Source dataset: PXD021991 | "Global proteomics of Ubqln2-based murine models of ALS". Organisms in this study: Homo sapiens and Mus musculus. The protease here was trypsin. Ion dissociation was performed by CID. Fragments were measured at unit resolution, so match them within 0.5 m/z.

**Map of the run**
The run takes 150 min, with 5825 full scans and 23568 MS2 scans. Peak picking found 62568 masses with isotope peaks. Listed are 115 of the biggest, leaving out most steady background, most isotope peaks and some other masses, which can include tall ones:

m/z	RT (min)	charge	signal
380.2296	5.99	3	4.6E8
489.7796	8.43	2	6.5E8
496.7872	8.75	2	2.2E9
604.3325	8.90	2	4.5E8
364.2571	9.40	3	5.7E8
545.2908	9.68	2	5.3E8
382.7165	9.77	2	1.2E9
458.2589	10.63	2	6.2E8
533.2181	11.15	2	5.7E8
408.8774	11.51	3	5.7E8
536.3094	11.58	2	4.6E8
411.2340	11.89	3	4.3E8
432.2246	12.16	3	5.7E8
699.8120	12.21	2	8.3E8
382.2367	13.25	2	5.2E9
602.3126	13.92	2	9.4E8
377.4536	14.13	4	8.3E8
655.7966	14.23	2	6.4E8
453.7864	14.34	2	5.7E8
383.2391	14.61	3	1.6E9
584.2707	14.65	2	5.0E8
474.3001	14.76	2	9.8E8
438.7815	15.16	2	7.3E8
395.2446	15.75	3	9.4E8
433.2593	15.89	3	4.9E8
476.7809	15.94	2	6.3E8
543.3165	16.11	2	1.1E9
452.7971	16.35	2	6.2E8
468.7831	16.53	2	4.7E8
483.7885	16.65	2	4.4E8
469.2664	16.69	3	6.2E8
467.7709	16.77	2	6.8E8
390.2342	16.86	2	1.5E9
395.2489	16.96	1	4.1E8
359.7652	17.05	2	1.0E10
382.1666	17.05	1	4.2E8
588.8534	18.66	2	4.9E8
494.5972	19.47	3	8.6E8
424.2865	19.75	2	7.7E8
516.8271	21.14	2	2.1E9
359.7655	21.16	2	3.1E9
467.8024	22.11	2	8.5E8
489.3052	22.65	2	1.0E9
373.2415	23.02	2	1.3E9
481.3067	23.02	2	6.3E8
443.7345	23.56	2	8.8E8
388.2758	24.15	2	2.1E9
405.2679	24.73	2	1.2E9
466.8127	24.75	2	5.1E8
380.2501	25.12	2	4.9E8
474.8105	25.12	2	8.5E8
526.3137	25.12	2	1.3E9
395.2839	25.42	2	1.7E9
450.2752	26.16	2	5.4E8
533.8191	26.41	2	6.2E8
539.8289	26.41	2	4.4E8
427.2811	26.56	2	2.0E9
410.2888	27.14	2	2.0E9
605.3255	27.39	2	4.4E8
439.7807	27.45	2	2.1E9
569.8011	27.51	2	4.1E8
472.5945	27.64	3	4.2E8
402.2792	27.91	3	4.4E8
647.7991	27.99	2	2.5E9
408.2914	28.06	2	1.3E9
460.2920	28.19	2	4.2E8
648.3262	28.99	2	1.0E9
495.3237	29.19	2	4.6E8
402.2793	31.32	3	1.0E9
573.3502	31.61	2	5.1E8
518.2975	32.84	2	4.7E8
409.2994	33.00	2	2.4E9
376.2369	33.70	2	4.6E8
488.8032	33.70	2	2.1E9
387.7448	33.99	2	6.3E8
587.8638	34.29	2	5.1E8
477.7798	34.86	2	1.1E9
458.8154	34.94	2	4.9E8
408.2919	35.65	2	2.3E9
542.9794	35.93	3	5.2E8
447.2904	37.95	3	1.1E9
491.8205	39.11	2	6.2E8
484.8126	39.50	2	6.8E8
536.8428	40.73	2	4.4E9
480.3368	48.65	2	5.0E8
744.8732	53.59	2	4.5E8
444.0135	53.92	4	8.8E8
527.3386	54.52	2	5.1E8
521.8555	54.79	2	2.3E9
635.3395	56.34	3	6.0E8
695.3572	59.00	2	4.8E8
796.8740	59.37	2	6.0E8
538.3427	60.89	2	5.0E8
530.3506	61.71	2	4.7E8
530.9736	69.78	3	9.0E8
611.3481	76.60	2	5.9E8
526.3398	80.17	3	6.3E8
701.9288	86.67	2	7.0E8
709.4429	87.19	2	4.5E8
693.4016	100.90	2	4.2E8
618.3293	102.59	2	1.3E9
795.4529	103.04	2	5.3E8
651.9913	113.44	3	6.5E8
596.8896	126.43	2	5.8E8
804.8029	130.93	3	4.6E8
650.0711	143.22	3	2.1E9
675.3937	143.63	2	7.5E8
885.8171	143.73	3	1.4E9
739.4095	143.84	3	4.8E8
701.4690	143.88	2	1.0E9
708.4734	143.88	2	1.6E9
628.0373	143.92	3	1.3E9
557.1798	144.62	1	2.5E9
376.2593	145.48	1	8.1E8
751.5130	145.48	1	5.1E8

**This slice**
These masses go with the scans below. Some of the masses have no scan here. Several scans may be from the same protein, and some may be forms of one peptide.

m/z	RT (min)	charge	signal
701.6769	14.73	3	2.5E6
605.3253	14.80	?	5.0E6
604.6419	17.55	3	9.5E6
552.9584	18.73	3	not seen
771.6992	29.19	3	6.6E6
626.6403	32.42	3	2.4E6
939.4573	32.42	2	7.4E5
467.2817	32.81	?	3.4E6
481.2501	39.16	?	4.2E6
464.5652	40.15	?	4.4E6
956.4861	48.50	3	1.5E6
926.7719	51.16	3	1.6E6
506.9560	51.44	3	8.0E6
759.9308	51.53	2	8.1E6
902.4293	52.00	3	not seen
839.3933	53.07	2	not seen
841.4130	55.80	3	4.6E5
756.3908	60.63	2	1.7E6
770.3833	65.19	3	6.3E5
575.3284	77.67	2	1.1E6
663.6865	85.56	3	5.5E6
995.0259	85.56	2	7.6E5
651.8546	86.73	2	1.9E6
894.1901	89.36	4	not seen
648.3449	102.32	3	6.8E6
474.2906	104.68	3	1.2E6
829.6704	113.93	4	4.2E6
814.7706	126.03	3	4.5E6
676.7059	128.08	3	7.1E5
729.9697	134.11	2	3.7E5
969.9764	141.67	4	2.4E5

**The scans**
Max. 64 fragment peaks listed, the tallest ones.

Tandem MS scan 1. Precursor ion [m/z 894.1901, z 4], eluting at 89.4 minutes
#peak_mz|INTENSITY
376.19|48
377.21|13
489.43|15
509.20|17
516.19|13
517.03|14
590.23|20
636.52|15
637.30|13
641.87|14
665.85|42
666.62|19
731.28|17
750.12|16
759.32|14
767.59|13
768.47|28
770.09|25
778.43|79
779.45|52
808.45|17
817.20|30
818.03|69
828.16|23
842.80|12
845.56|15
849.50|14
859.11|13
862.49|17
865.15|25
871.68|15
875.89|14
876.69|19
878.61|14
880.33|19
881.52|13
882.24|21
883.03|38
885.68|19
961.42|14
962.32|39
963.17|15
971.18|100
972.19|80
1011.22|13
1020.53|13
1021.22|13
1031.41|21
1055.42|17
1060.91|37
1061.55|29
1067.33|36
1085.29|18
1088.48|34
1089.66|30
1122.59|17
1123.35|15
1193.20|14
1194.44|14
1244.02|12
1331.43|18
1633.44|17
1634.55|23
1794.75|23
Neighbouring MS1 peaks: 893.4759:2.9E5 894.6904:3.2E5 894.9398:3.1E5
Matched peaks: y1 +K[TMT6plex] 376.19, y2 +I 489.43, y3 +T 590.23, y7 1031.41, y7^2 516.19, y10^2 +PSD 665.85, y12^2 +PQ 778.43, y15^2 +C[Carbamidomethyl]PQ 971.18, y16^2 +V 1020.53, y17^2 +E 1085.29, y19^2 +TD 1193.20, y20^2 +T 1244.02, b5 731.28, b9 1088.48, b14^2 817.20, b19^2 1122.59, b14-H2O^2 808.45, y1 13C 377.21, b9 13C 1089.66
Call: [TMT6plex]-EVTATNDGATTDEVC[Carbamidomethyl]PQPQPSDPDTQTIK[TMT6plex], 99%
Source protein: Pre-rRNA-processing protein TSR2 homolog (Tsr2, Q8C8T8)

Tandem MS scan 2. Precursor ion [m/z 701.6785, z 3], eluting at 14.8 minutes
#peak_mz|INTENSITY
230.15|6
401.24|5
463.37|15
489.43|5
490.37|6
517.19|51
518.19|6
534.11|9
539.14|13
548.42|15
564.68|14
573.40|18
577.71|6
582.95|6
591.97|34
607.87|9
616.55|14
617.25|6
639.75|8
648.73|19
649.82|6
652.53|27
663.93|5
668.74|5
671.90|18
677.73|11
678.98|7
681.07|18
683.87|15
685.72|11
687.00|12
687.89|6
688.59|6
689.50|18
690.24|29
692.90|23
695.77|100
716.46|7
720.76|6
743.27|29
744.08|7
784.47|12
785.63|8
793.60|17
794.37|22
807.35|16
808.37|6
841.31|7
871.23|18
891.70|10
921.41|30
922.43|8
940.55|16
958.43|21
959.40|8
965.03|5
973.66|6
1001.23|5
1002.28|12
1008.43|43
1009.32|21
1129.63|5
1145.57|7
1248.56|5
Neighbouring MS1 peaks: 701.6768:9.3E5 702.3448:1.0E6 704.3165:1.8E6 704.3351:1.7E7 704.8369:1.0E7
Matched peaks: y7 807.35, y8 +N 921.41, y9 +S 1008.43, y10 +H 1145.57, y10^2 573.40, y11^2 +S 616.55, y12^2 +Q 681.07, y14^2 +PE 794.37, b3 +[TMT6plex]-SAE 517.19, b5 +PE 743.27, b6 +Q 871.23, b7 +S 958.43, b8^2 +H 548.42, b9^2 +S 591.97, b10^2 +N 648.73, b16^2 965.03, y11-H2O^2 607.87, y12-H2O^2 671.90, b8-H2O^2 539.14, b10-H2O^2 639.75, b11-H2O^2 690.24, b13-H2O^2 784.47, y10-NH3^2 or y10-H2O^2 564.68, parent-H2O^3 695.77, b5 13C 744.08, y7 13C 808.37, y8 13C 922.43, b7 13C 959.40, y9 13C 1009.32
Call: [TMT6plex]-SAEPEQSHSNTSTLTER, 99%
Source protein: Ral GTPase-activating protein subunit alpha-1 (Ralgapa1, Q6GYP7)

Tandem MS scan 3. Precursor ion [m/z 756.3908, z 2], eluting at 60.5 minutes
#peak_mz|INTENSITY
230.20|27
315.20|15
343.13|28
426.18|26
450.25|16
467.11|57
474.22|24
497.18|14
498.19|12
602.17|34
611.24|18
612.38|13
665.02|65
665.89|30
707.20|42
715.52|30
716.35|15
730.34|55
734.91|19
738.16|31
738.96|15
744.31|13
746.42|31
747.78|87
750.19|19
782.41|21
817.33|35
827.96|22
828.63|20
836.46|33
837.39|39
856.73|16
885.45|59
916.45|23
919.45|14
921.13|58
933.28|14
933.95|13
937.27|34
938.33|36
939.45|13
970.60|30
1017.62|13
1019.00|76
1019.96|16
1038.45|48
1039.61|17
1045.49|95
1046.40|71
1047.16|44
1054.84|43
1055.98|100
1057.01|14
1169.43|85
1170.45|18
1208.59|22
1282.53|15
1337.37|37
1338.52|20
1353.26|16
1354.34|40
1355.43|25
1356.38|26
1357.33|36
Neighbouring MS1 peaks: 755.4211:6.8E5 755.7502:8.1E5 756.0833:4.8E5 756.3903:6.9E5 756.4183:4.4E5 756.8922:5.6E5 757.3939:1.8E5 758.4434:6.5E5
Matched peaks: y3 +YER 467.11, y6 +SVE 782.41, y8 +QQ 1038.45, y9 +M 1169.43, b1 +[TMT6plex]-L 343.13, b2 +M 474.22, b3 +Q 602.17, b4 +Q 730.34, b5 +S 817.33, b6 +V 916.45, b7 +E 1045.49, b8 +Y 1208.59, a1 315.20, parent-H2O^2 747.78, y8 13C 1039.61, b7 13C 1046.40, y9 13C 1170.45
Call: [TMT6plex]-LMQQSVEYER, 99%
Source protein: T-complex protein 11-like protein 1 (Tcp11l1, Q8BTG3)

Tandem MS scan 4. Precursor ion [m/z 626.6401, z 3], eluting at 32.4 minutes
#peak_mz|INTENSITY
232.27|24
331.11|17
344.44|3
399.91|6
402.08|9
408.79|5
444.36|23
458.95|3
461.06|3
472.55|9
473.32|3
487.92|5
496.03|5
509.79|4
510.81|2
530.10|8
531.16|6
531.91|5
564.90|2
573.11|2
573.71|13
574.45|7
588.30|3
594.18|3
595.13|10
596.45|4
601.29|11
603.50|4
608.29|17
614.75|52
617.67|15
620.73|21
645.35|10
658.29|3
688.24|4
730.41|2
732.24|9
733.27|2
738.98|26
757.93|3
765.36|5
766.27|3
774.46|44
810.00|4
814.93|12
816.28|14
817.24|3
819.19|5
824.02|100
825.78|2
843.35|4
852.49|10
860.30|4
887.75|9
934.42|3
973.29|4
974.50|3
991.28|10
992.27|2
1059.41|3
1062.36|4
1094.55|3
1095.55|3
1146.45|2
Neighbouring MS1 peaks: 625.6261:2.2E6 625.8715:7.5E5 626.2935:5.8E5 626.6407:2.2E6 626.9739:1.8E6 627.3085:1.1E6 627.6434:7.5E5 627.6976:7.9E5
Matched peaks: y2 +GR 232.27, y3 +V 331.11, y4 +A 402.08, y6 +NE 645.35, y7 +S 732.24, y8 +S 819.19, y9 +D 934.42, y10 +G 991.28, y11 +A 1062.36, b3 +[TMT6plex]-EEL 601.29, b4 +S 688.24, b5 +Q 816.28, b6^2 +A 444.36, b8 +GD 1059.41, b9 +S 1146.45, b9^2 573.71, b10^2 +S 617.67, b12^2 +NE 738.98, b13^2 +A 774.46, b14^2 +V 824.02, b15^2 +G 852.49, b10-H2O^2 608.29, b14-H2O^2 814.93, parent-H2O^3 620.73, y7 13C 733.27, b5 13C 817.24, y10 13C 992.27
Call: [TMT6plex]-EELSQAGDSSNEAVGR, 99%
Source protein: Ankyrin repeat and IBR domain-containing protein 1 (Ankib1, Q6ZPS6)

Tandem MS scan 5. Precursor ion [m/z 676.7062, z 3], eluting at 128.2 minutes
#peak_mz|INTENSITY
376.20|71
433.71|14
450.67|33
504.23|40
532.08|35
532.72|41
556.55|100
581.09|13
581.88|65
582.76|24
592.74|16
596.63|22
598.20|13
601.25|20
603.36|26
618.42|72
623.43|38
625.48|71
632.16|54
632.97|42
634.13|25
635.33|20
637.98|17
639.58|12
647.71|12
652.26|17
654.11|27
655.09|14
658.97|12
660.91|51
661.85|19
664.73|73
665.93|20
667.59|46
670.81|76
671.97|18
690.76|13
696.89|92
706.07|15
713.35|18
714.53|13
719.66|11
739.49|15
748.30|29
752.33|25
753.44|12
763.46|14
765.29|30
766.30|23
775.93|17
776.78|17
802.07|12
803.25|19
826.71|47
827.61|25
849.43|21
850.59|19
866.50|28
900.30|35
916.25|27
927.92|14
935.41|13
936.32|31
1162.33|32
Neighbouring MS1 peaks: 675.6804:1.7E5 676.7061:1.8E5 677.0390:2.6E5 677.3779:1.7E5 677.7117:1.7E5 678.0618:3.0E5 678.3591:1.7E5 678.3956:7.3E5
Matched peaks: y1 +K[TMT6plex] 376.20, y2 +Q 504.23, y3 +N 618.42, y4 +F 765.29, y5 +T 866.50, y5^2 433.71, b6 900.30, b6^2 450.67, b7^2 +Y 532.72, b8 +V 1162.33, b8^2 581.88, b9^2 +T 632.16, b10^2 +F 706.07, b12^2 +NQ 826.71, y3-NH3 601.25, y4-NH3 748.30, y5-NH3 849.43, b9-H2O^2 623.43, b10-H2O^2 696.89
Call: [TMT6plex]-NSPC[Carbamidomethyl]LVYVTFNQK[TMT6plex], 99%
Source protein: KICSTOR complex protein ITFG2 (Itfg2, Q91WI7)

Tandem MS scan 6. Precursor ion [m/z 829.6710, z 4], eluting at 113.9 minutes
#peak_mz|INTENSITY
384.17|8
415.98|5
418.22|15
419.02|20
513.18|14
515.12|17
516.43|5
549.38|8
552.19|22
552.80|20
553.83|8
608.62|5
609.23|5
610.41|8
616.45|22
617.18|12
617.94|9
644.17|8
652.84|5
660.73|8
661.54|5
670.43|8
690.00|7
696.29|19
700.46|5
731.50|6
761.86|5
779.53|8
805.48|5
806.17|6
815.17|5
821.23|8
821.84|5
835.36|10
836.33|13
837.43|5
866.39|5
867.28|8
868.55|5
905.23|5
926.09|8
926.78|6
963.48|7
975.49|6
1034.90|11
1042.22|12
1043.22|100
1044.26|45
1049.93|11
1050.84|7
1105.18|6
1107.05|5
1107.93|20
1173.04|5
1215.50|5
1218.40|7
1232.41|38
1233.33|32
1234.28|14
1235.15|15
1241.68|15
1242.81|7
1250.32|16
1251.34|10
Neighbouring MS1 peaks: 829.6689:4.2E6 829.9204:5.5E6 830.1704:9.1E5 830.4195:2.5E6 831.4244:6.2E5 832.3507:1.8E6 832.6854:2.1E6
Matched peaks: y4 513.18, y7 +PPQ 835.36, y7^2 418.22, y8 +Q 963.48, y11 +PSA 1218.40, y21^2 1107.05, b3 +[TMT6plex]-SVV 515.12, b4 +E 644.17, b9 1232.41, b18^2 1049.93, b9-NH3 1215.50, b9 13C 1233.33
Call: [TMT6plex]-SVVESDQEEPPGLEAAETPSAQPPQPLQR, 90%
Source protein: Serine/threonine-protein kinase WNK2 (Wnk2, Q3UH66)

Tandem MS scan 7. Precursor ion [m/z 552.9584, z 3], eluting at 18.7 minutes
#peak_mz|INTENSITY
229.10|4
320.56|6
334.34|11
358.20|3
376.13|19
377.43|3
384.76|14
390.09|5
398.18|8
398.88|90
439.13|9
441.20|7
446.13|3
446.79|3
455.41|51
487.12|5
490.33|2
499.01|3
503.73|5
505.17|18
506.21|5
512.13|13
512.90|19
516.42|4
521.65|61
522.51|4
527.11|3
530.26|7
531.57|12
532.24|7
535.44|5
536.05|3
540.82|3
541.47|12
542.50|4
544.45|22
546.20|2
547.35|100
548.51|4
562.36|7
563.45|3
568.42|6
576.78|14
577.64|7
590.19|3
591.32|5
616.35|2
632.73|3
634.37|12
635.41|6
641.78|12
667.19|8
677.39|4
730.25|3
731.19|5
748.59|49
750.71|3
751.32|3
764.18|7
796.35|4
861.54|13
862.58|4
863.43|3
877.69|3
Matched peaks: y1 +K[TMT6plex] 376.13, y2 +E 505.17, y3 +E 634.37, y4 +N 748.59, y5 +I 861.54, b3 +[TMT6plex]-DAN 530.26, b4 +H 667.19, b4^2 334.34, b5 +E 796.35, b5^2 398.88, b6^2 +I 455.41, b8^2 +NE 576.78, b9^2 +E 641.78, b7^2 or b3-H2O 512.13, y2 13C 506.21, y3 13C 635.41, y5 13C 862.58
Call: [TMT6plex]-DANHEINEEK[TMT6plex], 99%
Source protein: Kalirin (Kalrn, A2CG49)

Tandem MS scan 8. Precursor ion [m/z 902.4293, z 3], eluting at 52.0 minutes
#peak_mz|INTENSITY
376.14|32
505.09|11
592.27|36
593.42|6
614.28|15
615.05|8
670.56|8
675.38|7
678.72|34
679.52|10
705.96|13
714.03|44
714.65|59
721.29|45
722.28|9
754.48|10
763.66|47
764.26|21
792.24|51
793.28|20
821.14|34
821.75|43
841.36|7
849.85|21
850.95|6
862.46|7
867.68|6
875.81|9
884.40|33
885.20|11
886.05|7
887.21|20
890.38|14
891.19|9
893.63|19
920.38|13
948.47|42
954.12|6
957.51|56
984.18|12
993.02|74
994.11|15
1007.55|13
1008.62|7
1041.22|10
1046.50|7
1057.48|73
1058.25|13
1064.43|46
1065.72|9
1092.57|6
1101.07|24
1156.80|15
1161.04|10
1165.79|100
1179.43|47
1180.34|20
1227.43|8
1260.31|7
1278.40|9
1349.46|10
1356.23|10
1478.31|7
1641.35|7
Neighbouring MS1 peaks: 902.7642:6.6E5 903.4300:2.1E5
Matched peaks: y1 +K[TMT6plex] 376.14, y2 +E 505.09, y3 +S 592.27, y4 +E 721.29, y5 +A 792.24, y6 +Q 920.38, y7 +S 1007.55, y8 +G 1064.43, y9 +D 1179.43, y10 +V 1278.40, y11 +A 1349.46, y11^2 675.38, y14^2 +NWE 890.38, y15^2 +Q 954.12, b8 1227.43, b8^2 614.28, b9^2 +E 678.72, b10^2 +A 714.65, b11^2 +V 763.66, b12^2 +D 821.75, b13^2 +G 849.85, b14^2 +S 893.63, b15^2 +Q 957.51, b16^2 +A 993.02, b17^2 +E 1057.48, b18^2 +S 1101.07, b19^2 +E 1165.79, y8-H2O 1046.50, y19-H2O^2 1161.04, b14-H2O^2 884.40, b15-H2O^2 948.47, y3 13C 593.42, y4 13C 722.28, y5 13C 793.28, y7 13C 1008.62, y9 13C 1180.34
Call: [TMT6plex]-HSESEQNWEAVDGSQAESEK[TMT6plex], 99%
Source protein: Cation-independent mannose-6-phosphate receptor (Igf2r, Q07113)

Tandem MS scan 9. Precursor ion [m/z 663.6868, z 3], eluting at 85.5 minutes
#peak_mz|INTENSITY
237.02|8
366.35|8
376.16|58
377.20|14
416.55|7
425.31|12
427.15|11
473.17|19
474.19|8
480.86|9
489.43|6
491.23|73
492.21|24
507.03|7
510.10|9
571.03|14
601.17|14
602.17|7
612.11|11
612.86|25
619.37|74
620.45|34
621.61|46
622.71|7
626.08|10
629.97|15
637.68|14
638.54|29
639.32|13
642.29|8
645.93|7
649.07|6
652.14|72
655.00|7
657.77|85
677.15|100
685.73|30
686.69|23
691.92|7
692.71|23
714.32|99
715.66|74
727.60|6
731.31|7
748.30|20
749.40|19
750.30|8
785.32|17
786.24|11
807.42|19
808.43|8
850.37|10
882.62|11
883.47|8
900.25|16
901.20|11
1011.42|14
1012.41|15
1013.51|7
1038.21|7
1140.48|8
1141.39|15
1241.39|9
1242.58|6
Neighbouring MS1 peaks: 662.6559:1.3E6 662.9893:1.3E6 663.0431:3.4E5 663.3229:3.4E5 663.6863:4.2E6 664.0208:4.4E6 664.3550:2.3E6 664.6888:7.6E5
Matched peaks: y1 +K[TMT6plex] 376.16, y2 +D 491.23, y3 +Q 619.37, y4 +E 748.30, y5^2 +T 425.31, y9^2 638.54, b3 +[TMT6plex]-EEL 601.17, b4 +L 714.32, b7 +PAE 1011.42, b8 +E 1140.48, b8^2 571.03, b9^2 +T 621.61, b12^2 +EQD 807.42, y2-H2O 473.17, y4-NH3 731.31, y6-H2O^2 480.86, b10^2 or y10-H2O^2 685.73, parent-H2O^3 657.77, y1 13C 377.20, y2 13C 492.21, b3 13C 602.17, y3 13C 620.45
Call: [TMT6plex]-EELLPAEETEQDK[TMT6plex], 99%
Source protein: Inositol 1,4,5-trisphosphate-gated calcium channel ITPR1 (Itpr1, P11881)

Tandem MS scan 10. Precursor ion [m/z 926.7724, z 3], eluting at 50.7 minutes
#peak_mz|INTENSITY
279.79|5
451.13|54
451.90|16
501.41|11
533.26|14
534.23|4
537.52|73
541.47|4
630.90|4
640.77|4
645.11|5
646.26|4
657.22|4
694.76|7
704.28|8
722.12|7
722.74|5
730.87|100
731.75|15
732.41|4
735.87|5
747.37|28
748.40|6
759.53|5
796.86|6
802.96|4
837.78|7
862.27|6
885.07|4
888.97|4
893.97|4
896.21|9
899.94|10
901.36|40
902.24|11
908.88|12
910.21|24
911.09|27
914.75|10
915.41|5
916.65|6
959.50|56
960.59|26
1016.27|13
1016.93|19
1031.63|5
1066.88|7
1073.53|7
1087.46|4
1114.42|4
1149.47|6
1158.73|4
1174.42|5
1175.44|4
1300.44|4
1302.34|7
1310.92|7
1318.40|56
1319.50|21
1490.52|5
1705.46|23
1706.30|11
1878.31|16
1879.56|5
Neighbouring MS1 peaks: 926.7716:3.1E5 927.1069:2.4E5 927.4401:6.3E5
Matched peaks: y5 533.26, y7 +TI 747.37, y8 +D 862.27, y9 +P 959.50, y10 +Q 1087.46, y11 +S 1174.42, y13 +GS 1318.40, y15 +GD 1490.52, y17 +SQ 1705.46, y18^2 +D 911.09, b2 +[TMT6plex]-RD 501.41, b3^2 +G 279.79, b4 +V 657.22, b6 +ED 901.36, b6^2 451.13, b8 +GD 1073.53, b8^2 537.52, b12^2 730.87, b13^2 +G 759.53, b14^2 +S 802.96, b16^2 +SQ 910.21, b18^2 +PD 1016.93, b19^2 +T 1066.88, b20-H2O^2 1114.42, y5 13C 534.23, y7 13C 748.40, b6 13C 902.24, y9 13C 960.59, y11 13C 1175.44, y13 13C 1319.50, y17 13C 1706.30
Call: [TMT6plex]-RDGVEDGDSQGDGSSQPDTISIASR, 99%
Source protein: Kalirin (Kalrn, A2CG49)

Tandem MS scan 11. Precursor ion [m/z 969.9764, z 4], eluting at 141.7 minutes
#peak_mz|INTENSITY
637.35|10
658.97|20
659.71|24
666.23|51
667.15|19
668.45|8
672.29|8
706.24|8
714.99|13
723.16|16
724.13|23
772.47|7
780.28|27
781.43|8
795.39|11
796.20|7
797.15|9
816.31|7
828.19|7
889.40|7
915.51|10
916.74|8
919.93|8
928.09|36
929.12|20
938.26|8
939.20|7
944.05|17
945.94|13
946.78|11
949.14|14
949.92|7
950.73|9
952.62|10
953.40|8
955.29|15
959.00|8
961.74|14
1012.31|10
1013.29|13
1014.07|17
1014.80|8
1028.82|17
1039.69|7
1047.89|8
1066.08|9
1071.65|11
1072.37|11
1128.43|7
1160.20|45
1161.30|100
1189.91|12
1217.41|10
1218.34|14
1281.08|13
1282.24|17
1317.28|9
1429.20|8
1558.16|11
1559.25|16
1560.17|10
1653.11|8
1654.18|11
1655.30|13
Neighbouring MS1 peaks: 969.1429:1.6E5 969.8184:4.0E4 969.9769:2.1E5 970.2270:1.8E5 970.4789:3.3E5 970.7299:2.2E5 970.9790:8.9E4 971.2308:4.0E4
Matched peaks: y6 666.23, y7 +E 795.39, y18^2 1012.31, y19^2 +A 1047.89, y21^2 +PQ 1160.20, y23^2 +EL 1281.08, b6 915.51, b15^2 928.09, y6 13C 667.15
Call: [TMT6plex]-QISIDESENAELPQAPEAENSTEQELEPSPPLR, 60%; or another sequence or form, 40%
Source protein: Inositol 1,4,5-trisphosphate-gated calcium channel ITPR1 (Itpr1, P11881), if the peptide is right

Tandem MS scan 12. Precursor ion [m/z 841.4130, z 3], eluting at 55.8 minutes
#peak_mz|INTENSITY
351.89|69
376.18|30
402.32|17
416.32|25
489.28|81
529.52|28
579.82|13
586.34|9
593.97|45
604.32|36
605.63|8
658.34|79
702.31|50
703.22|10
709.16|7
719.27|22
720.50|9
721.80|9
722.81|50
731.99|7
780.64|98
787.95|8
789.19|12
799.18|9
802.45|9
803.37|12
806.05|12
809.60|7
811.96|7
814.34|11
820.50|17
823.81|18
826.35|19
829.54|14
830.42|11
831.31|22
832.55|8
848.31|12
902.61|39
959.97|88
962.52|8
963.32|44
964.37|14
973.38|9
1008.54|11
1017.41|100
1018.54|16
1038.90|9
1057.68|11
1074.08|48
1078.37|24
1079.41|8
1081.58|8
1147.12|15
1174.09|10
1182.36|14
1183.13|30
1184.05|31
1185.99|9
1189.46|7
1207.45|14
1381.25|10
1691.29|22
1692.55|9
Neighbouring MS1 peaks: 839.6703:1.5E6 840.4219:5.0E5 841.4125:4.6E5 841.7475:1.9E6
Matched peaks: y1 +K[TMT6plex] 376.18, y2 +L 489.28, y4 +DD 719.27, y5 +E 848.31, y6 +D 963.32, y7 +D 1078.37, y8 +E 1207.45, b2 +[TMT6plex]-K[TMT6plex]D 702.31, b2^2 351.89, b3^2 +E 416.32, b5^2 +PE 529.52, b6^2 +E 593.97, b7^2 +E 658.34, b8^2 +E 722.81, b9^2 +D 780.64, b11^2 +DE 902.61, b12^2 +D 959.97, b13^2 +D 1017.41, b14^2 +L 1074.08, y3-H2O 586.34, y8-H2O 1189.46, b3-NH3 814.34, b13-H2O^2 1008.54, a3 803.37, y3 or y8^2 604.32, y11-NH3^2 or y11-H2O^2 789.19, b3 or y5-NH3 831.31, b2 13C 703.22, y6 13C 964.37, y7 13C 1079.41
Call: [TMT6plex]-K[TMT6plex]DEPEEEEDDEDDLK[TMT6plex], 99%
Source protein: Serine/threonine-protein kinase WNK2 (Wnk2, Q3UH66)

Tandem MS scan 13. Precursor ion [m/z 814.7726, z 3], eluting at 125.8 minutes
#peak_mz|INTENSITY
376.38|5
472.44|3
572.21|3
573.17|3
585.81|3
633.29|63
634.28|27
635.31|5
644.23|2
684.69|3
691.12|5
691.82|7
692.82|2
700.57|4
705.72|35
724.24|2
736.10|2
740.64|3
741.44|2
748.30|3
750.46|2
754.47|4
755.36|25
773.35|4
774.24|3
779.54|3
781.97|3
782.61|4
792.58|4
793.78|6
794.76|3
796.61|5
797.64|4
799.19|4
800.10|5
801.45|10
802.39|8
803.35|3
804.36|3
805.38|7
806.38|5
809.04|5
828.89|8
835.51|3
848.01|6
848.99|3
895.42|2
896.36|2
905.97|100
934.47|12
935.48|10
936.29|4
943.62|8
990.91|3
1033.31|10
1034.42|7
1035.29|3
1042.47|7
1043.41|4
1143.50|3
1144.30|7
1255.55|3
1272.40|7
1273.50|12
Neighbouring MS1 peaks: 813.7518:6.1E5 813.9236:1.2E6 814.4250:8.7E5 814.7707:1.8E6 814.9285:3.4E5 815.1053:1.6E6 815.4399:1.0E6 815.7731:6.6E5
Matched peaks: y1 +K[TMT6plex] 376.38, y3 +PC[Carbamidomethyl] 633.29, y4 +D 748.30, y5 +G 805.38, y6 +E 934.47, y7 +V 1033.31, y11^2 750.46, y13^2 +LG 835.51, b4 644.23, b5 +E 773.35, b9 1143.50, b11^2 +EH 705.72, b14^2 +VEG 848.01, b15^2 +D 905.97, b5-H2O or b12^2 755.36, y3 13C 634.28, y5 13C 806.38, y7 13C 1034.42
Call: [TMT6plex]-LLTSELGVTEHVEGDPC[Carbamidomethyl]K[TMT6plex], 99%
Source protein: Kalirin (Kalrn, A2CG49)

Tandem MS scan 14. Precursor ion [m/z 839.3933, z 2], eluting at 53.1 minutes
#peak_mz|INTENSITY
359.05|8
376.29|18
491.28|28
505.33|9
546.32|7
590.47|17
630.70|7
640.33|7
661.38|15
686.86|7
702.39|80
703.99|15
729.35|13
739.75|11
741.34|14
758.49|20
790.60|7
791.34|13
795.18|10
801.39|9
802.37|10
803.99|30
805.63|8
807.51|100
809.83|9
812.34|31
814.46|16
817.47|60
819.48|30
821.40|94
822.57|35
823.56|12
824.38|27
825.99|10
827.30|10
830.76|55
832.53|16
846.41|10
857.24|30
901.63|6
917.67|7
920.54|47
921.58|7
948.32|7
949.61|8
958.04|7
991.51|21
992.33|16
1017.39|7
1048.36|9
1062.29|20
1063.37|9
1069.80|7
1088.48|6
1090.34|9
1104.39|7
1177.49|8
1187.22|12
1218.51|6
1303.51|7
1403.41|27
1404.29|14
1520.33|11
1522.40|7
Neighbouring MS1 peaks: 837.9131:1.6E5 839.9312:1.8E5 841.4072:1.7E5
Matched peaks: y1 +K[TMT6plex] 376.29, y2 +D 491.28, y3 +V 590.47, y4 +A 661.38, y5 +C[Carbamidomethyl] 821.40, y6 +V 920.54, y7 +A 991.51, y9 +DA 1177.49, y11^2 +PE 702.39, b7 758.49, b8 +V 857.24, b9 +C[Carbamidomethyl] 1017.39, b10 +A 1088.48, b11 +V 1187.22, b7-NH3 741.34, parent-H2O^2 830.76, y5 13C 822.57, y6 13C 921.58, y7 13C 992.33
Call: NC[Carbamidomethyl]PEDAAVC[Carbamidomethyl]AVDK[TMT6plex], 99%
Source protein: Cation-independent mannose-6-phosphate receptor (Igf2r, Q07113)

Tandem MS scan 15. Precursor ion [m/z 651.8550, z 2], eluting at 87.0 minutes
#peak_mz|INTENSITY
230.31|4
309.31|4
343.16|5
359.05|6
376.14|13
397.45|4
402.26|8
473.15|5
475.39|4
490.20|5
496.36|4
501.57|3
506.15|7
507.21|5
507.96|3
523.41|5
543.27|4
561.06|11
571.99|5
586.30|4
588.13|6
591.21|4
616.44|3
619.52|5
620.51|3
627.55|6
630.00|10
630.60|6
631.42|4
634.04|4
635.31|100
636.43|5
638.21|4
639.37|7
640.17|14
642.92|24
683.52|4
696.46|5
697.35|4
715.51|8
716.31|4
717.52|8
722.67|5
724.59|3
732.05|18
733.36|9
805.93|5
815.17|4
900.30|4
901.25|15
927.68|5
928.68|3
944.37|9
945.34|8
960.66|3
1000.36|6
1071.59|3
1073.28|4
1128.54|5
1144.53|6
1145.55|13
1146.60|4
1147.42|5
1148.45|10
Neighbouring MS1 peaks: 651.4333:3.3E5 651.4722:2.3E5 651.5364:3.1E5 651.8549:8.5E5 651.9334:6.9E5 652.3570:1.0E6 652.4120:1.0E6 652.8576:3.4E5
Matched peaks: y4 402.26, y8 944.37, b1 +[TMT6plex]-E 359.05, b2 +N 473.15, b3 +L 586.30, b5 +WE 901.25, b6 +V 1000.36, b7 +A 1071.59, b8 +G 1128.54, parent-H2O^2 642.92
Call: [TMT6plex]-ENLWEVAGR, 85%; or another sequence or form, 15%
Source protein: Junctional cadherin 5-associated protein (Jcad, Q5DTX6)

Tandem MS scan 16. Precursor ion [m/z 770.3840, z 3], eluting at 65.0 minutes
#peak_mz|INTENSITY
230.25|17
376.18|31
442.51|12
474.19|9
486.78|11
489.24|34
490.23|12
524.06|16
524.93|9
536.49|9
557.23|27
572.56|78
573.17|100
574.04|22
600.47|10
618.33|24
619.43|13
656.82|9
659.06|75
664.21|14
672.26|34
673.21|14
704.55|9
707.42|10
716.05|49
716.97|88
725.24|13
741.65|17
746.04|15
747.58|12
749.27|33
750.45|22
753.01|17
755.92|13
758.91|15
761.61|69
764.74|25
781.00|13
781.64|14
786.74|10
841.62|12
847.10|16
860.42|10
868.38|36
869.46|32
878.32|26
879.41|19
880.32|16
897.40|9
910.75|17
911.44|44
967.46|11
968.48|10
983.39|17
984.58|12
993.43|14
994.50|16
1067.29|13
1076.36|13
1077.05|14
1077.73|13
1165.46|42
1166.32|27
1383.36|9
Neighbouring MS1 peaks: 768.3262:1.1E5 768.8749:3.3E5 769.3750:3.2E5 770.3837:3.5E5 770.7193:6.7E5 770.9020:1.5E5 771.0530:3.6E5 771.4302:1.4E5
Matched peaks: y1 +K[TMT6plex] 376.18, y2 +L 489.24, y3 +E 618.33, y4 +M 749.27, y5 +E 878.32, y6 +D 993.43, y8 +GD 1165.46, b7^2 486.78, b9^2 +GD 573.17, b11^2 +GD 659.06, b12^2 +D 716.05, b13^2 +E 781.00, b15^2 +ME 910.75, b16^2 +L 967.46, b12-H2O^2 707.42, y5-H2O or y14-H2O^2 860.42, y2 13C 490.23, y3 13C 619.43, y8 13C 1166.32
Call: [TMT6plex]-ERGEVTAGDGDDEMELK[TMT6plex], 99%
Source protein: Ectopic P granules protein 5 homolog (Epg5, Q80TA9)

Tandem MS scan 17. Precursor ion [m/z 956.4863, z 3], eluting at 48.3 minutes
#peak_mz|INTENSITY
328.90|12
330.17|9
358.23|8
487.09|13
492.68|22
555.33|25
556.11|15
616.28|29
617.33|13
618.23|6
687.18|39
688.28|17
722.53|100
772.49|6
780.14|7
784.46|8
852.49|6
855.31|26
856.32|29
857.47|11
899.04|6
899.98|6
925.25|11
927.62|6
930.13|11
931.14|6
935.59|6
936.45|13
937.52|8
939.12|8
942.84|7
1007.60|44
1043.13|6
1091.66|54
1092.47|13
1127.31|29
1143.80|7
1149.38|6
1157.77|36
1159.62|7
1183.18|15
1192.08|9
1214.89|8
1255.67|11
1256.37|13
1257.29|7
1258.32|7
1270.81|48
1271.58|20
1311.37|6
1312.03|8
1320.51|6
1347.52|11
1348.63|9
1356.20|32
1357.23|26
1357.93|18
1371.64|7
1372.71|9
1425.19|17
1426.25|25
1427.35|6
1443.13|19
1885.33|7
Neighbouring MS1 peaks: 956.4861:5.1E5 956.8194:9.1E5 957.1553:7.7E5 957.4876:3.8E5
Matched peaks: y3 +PGR 328.90, y5 +PE 555.33, y7^2 +AK[TMT6plex] 492.68, y11 1371.64, y22^2 1255.67, b1 +[TMT6plex]-Q 358.23, b2 +E 487.09, b3 +E 616.28, b4 +A 687.18, b5 +P 784.46, b6 +A 855.31, b16^2 942.84, b22^2 1347.52, y15-H2O^2 899.04, b7-NH3 935.59, a1 330.17, b3 13C 617.33, b4 13C 688.28
Call: [TMT6plex]-QEEAPAPTQEDAGTTEAK[TMT6plex]PEPGR, 99%
Source protein: Serine/threonine-protein kinase WNK2 (Wnk2, Q3UH66)

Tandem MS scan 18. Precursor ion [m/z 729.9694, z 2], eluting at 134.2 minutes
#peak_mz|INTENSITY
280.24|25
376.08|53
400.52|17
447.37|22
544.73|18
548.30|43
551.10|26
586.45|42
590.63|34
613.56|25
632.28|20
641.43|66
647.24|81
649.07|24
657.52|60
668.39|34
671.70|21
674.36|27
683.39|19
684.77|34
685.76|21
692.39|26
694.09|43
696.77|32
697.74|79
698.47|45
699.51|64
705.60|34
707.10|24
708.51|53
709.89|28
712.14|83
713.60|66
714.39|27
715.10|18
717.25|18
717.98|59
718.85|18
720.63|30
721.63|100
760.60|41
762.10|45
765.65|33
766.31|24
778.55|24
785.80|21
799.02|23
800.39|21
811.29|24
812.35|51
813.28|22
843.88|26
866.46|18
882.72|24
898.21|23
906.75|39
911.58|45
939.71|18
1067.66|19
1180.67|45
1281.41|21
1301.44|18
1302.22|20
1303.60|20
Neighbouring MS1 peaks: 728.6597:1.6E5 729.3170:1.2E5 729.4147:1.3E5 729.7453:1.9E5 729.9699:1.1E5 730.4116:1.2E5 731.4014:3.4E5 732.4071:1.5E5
Matched peaks: y1 +K[TMT6plex] 376.08, y2 +A 447.37, y3 +T 548.30, y4 +V 647.24, y5 +L 760.60, b3 +[TMT6plex]-DLQ 586.45, b4 +L 699.51, b5 +L 812.35, b6 +V 911.58, b5 13C 813.28
Call: [TMT6plex]-DLQLLVTAK[TMT6plex], 99%
Source protein: Protocadherin gamma A5 (Pcdhga5, Q91XY3)

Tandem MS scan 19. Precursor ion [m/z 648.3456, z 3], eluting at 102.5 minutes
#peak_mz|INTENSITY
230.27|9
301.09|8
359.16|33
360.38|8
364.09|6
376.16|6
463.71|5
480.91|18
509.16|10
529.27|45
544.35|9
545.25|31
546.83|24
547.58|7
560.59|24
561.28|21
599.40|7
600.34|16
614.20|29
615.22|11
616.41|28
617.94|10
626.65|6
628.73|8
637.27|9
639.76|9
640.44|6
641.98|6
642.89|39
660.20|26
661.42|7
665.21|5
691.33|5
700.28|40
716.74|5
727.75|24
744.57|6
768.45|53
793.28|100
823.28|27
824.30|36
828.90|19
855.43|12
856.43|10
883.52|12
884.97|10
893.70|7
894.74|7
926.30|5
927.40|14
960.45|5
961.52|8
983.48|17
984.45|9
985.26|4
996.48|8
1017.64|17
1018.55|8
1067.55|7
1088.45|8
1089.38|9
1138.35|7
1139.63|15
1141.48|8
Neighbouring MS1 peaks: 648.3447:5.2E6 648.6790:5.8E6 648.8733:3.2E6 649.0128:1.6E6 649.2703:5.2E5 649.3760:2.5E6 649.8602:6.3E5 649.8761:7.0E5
Matched peaks: y3 +AIR 359.16, y5 +AD 545.25, y6 +D 660.20, y7 +Y 823.28, y8 +H 960.45, y8^2 480.91, y9^2 +G 509.16, y10 +A 1088.45, y12^2 +LQ 665.21, b1 +[TMT6plex]-A 301.09, b4 +EAL 614.20, b6 +LQ 855.43, b8 +AG 983.48, b9^2 +H 561.28, b11^2 +YD 700.28, b13^2 +AD 793.28, b14^2 +A 828.90, b15^2 +I 884.97, b4 13C 615.22, b8 13C 984.45
Call: [TMT6plex]-AEALLQAGHYDADAIR, 99%
Source protein: Kalirin (Kalrn, A2CG49)

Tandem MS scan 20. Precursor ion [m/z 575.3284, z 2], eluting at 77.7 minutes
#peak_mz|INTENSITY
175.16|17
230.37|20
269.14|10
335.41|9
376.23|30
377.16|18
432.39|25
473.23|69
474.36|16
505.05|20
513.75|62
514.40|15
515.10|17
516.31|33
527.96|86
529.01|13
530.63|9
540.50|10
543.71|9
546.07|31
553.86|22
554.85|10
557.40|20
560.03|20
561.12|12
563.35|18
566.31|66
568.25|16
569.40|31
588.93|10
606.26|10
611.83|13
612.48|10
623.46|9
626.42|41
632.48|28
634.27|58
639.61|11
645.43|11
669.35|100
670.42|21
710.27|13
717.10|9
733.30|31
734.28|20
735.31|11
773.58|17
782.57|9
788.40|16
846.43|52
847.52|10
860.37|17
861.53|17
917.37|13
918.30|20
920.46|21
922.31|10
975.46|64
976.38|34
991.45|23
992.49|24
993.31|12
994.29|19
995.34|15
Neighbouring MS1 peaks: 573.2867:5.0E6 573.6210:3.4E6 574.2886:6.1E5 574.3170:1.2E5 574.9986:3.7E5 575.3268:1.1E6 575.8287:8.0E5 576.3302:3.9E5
Matched peaks: y1 +R 175.16, y4 +VLE 516.31, y5 +E 645.43, b1 +[TMT6plex]-F 377.16, b3 +QE 634.27, b4 +V 733.30, b5 +L 846.43, b6 +E 975.46, a3 606.26, parent-H2O^2 566.31, b5 13C 847.52, b6 13C 976.38
Call: [TMT6plex]-FQEVLER, 98%
Source protein: T-complex protein 11-like protein 1 (Tcp11l1, Q8BTG3)

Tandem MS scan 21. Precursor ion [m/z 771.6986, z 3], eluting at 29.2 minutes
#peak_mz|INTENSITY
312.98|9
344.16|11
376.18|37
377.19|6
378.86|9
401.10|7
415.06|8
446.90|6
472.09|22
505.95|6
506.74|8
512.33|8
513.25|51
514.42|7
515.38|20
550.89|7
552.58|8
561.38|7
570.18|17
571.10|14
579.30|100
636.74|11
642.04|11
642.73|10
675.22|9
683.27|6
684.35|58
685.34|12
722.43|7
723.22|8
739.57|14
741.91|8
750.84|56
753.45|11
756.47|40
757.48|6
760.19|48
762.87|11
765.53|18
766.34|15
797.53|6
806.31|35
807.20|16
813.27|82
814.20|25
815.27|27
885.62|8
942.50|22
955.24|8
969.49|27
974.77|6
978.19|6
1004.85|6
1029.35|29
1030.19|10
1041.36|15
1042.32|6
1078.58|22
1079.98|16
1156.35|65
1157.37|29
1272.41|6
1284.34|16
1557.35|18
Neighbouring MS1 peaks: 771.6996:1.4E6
Matched peaks: y1 +K[TMT6plex] 376.18, y2 +H 513.25, y3 +E 642.04, y4 +N 756.47, y4^2 378.86, y6 +GE 942.50, y7 +S 1029.35, y7^2 515.38, y8^2 +A 550.89, y9^2 +G 579.30, y10 +D 1272.41, y10^2 636.74, y12^2 +PM 750.84, y13^2 +E 815.27, b2 +[TMT6plex]-GQ 415.06, b3 +G 472.09, b5 +PD 684.35, b6 +E 813.27, b8 +PM 1041.36, b9 +D 1156.35, b11 +GA 1284.34, b11^2 642.73, b14 +SGE 1557.35, b17^2 +NEH 969.49, y12-H2O^2 741.91, y13-H2O^2 806.31, y17-H2O^2 1004.85, parent-H2O^3 765.53, y1 13C 377.19, y2 13C 514.42, b5 13C 685.34, y4 13C 757.48, b6 13C 814.20, y7 13C 1030.19, b8 13C 1042.32
Call: [TMT6plex]-GQGPDEPMDGASGENEHK[TMT6plex], 99%
Source protein: Inositol 1,4,5-trisphosphate-gated calcium channel ITPR1 (Itpr1, P11881)

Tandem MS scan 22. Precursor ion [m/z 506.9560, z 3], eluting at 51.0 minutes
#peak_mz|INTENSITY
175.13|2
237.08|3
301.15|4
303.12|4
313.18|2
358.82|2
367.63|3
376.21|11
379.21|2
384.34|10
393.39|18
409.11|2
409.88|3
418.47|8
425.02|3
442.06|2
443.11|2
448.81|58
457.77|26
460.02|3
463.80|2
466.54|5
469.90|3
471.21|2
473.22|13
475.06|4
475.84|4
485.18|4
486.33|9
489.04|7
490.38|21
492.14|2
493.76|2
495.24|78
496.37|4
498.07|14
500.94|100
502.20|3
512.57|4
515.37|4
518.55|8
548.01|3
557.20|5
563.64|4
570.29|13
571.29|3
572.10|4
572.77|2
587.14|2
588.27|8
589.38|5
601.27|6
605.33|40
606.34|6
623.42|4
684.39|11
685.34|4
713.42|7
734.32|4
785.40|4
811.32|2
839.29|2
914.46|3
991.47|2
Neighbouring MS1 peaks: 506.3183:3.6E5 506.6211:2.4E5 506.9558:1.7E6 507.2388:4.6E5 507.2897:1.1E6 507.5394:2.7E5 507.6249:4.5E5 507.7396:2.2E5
Matched peaks: y1 +K[TMT6plex] 376.21, y2 +N 490.38, y3 +D 605.33, y4 +E 734.32, b1 +[TMT6plex]-A 301.15, b3 +LG 471.21, b4 +V 570.29, b5 +N 684.39, b6 +T 785.40, b6^2 393.39, b7 +E 914.46, b7^2 457.77, y2-NH3 473.22, y3-NH3 588.27, b6-H2O^2 384.34, b7-H2O^2 448.81, parent-H2O^3 500.94, b4 13C 571.29, y3 13C 606.34, b5 13C 685.34
Call: [TMT6plex]-ALGVNTEDNK[TMT6plex], 99%
Source protein: Kalirin (Kalrn, A2CG49)

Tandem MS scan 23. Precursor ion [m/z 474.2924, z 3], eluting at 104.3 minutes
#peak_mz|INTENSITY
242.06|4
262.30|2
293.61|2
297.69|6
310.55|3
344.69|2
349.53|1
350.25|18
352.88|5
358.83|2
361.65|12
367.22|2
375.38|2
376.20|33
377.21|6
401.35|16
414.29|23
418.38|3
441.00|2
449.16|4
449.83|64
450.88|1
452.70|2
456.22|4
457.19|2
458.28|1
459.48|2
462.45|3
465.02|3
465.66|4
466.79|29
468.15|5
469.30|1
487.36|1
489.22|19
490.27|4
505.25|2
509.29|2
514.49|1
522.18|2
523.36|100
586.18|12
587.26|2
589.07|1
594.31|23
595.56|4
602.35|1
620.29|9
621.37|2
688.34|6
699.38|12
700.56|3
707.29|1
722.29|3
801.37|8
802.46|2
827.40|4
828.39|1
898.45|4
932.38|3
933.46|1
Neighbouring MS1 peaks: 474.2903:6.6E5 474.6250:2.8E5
Matched peaks: y1 +K[TMT6plex] 376.20, y3 +AF 594.31, y3^2 297.69, y4 +Q 722.29, y4^2 361.65, y5^2 +L 418.38, b3 +[TMT6plex]-QEV 586.18, b4 +L 699.38, b4^2 350.25, b5 +Q 827.40, b5^2 414.29, b6 +A 898.45, b6^2 449.83, y2 or b7^2 523.36, y1 13C 377.21, b3 13C 587.26, b4 13C 700.56, b5 13C 828.39
Call: [TMT6plex]-QEVLQAFK[TMT6plex], 98%
Source protein: Inositol 1,4,5-trisphosphate-gated calcium channel ITPR1 (Itpr1, P11881)

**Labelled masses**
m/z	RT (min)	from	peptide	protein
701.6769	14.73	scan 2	[TMT6plex]-SAEPEQSHSNTSTLTER	Ralgapa1
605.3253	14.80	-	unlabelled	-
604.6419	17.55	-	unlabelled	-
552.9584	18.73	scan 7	[TMT6plex]-DANHEINEEK[TMT6plex]	Kalrn
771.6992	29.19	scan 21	[TMT6plex]-GQGPDEPMDGASGENEHK[TMT6plex]	Itpr1
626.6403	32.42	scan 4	[TMT6plex]-EELSQAGDSSNEAVGR	Ankib1
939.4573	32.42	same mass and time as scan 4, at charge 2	[TMT6plex]-EELSQAGDSSNEAVGR	Ankib1
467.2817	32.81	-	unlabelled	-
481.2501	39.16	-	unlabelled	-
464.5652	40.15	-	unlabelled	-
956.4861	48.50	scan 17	[TMT6plex]-QEEAPAPTQEDAGTTEAK[TMT6plex]PEPGR	Wnk2
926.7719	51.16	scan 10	[TMT6plex]-RDGVEDGDSQGDGSSQPDTISIASR	Kalrn
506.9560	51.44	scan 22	[TMT6plex]-ALGVNTEDNK[TMT6plex]	Kalrn
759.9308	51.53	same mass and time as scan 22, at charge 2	[TMT6plex]-ALGVNTEDNK[TMT6plex]	Kalrn
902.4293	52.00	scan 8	[TMT6plex]-HSESEQNWEAVDGSQAESEK[TMT6plex]	Igf2r
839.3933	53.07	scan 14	NC[Carbamidomethyl]PEDAAVC[Carbamidomethyl]AVDK[TMT6plex]	Igf2r
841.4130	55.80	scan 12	[TMT6plex]-K[TMT6plex]DEPEEEEDDEDDLK[TMT6plex]	Wnk2
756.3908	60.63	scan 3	[TMT6plex]-LMQQSVEYER	Tcp11l1
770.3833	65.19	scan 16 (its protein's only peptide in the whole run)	[TMT6plex]-ERGEVTAGDGDDEMELK[TMT6plex]	Epg5 (rests on one peptide)
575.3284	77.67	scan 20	[TMT6plex]-FQEVLER	Tcp11l1
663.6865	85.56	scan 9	[TMT6plex]-EELLPAEETEQDK[TMT6plex]	Itpr1
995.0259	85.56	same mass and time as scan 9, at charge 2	[TMT6plex]-EELLPAEETEQDK[TMT6plex]	Itpr1
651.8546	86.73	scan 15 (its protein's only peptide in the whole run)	[TMT6plex]-ENLWEVAGR	Jcad (rests on one peptide)
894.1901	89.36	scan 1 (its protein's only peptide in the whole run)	[TMT6plex]-EVTATNDGATTDEVC[Carbamidomethyl]PQPQPSDPDTQTIK[TMT6plex]	Tsr2 (rests on one peptide)
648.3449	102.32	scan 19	[TMT6plex]-AEALLQAGHYDADAIR	Kalrn
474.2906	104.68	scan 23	[TMT6plex]-QEVLQAFK[TMT6plex]	Itpr1
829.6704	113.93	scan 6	[TMT6plex]-SVVESDQEEPPGLEAAETPSAQPPQPLQR	Wnk2
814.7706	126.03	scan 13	[TMT6plex]-LLTSELGVTEHVEGDPC[Carbamidomethyl]K[TMT6plex]	Kalrn
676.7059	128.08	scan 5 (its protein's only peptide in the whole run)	[TMT6plex]-NSPC[Carbamidomethyl]LVYVTFNQK[TMT6plex]	Itfg2 (rests on one peptide)
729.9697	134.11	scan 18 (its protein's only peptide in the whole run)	[TMT6plex]-DLQLLVTAK[TMT6plex]	Pcdhga5 (rests on one peptide)
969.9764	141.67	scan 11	[TMT6plex]-QISIDESENAELPQAPEAENSTEQELEPSPPLR (uncertain)	Itpr1, if the peptide is right

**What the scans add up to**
- Scans 3 and 20: 2 peptides of T-complex protein 11-like protein 1 (Tcp11l1, Q8BTG3). These scans cover residues 238-247 and 250-256 of its 509 residues.
- Scans 6, 12 and 17: 3 peptides of Serine/threonine-protein kinase WNK2 (Wnk2, Q3UH66). These scans cover residues 45-73, 145-167 and 170-184 of its 2149 residues.
- Scans 7, 10, 13, 19 and 22: 5 peptides of Kalirin (Kalrn, A2CG49). These scans cover residues 936-951, 1210-1219, 1239-1248, 1499-1516 and 1582-1606 of its 2964 residues.
- Scans 8 and 14: 2 peptides of Cation-independent mannose-6-phosphate receptor (Igf2r, Q07113). These scans cover residues 487-506 and 524-536 of its 2483 residues.
- Scans 9, 21 and 23: 3 peptides of Inositol 1,4,5-trisphosphate-gated calcium channel ITPR1 (Itpr1, P11881). These scans cover residues 1091-1098, 1136-1153 and 2511-2523 of its 2749 residues. Scan 11 may belong here too.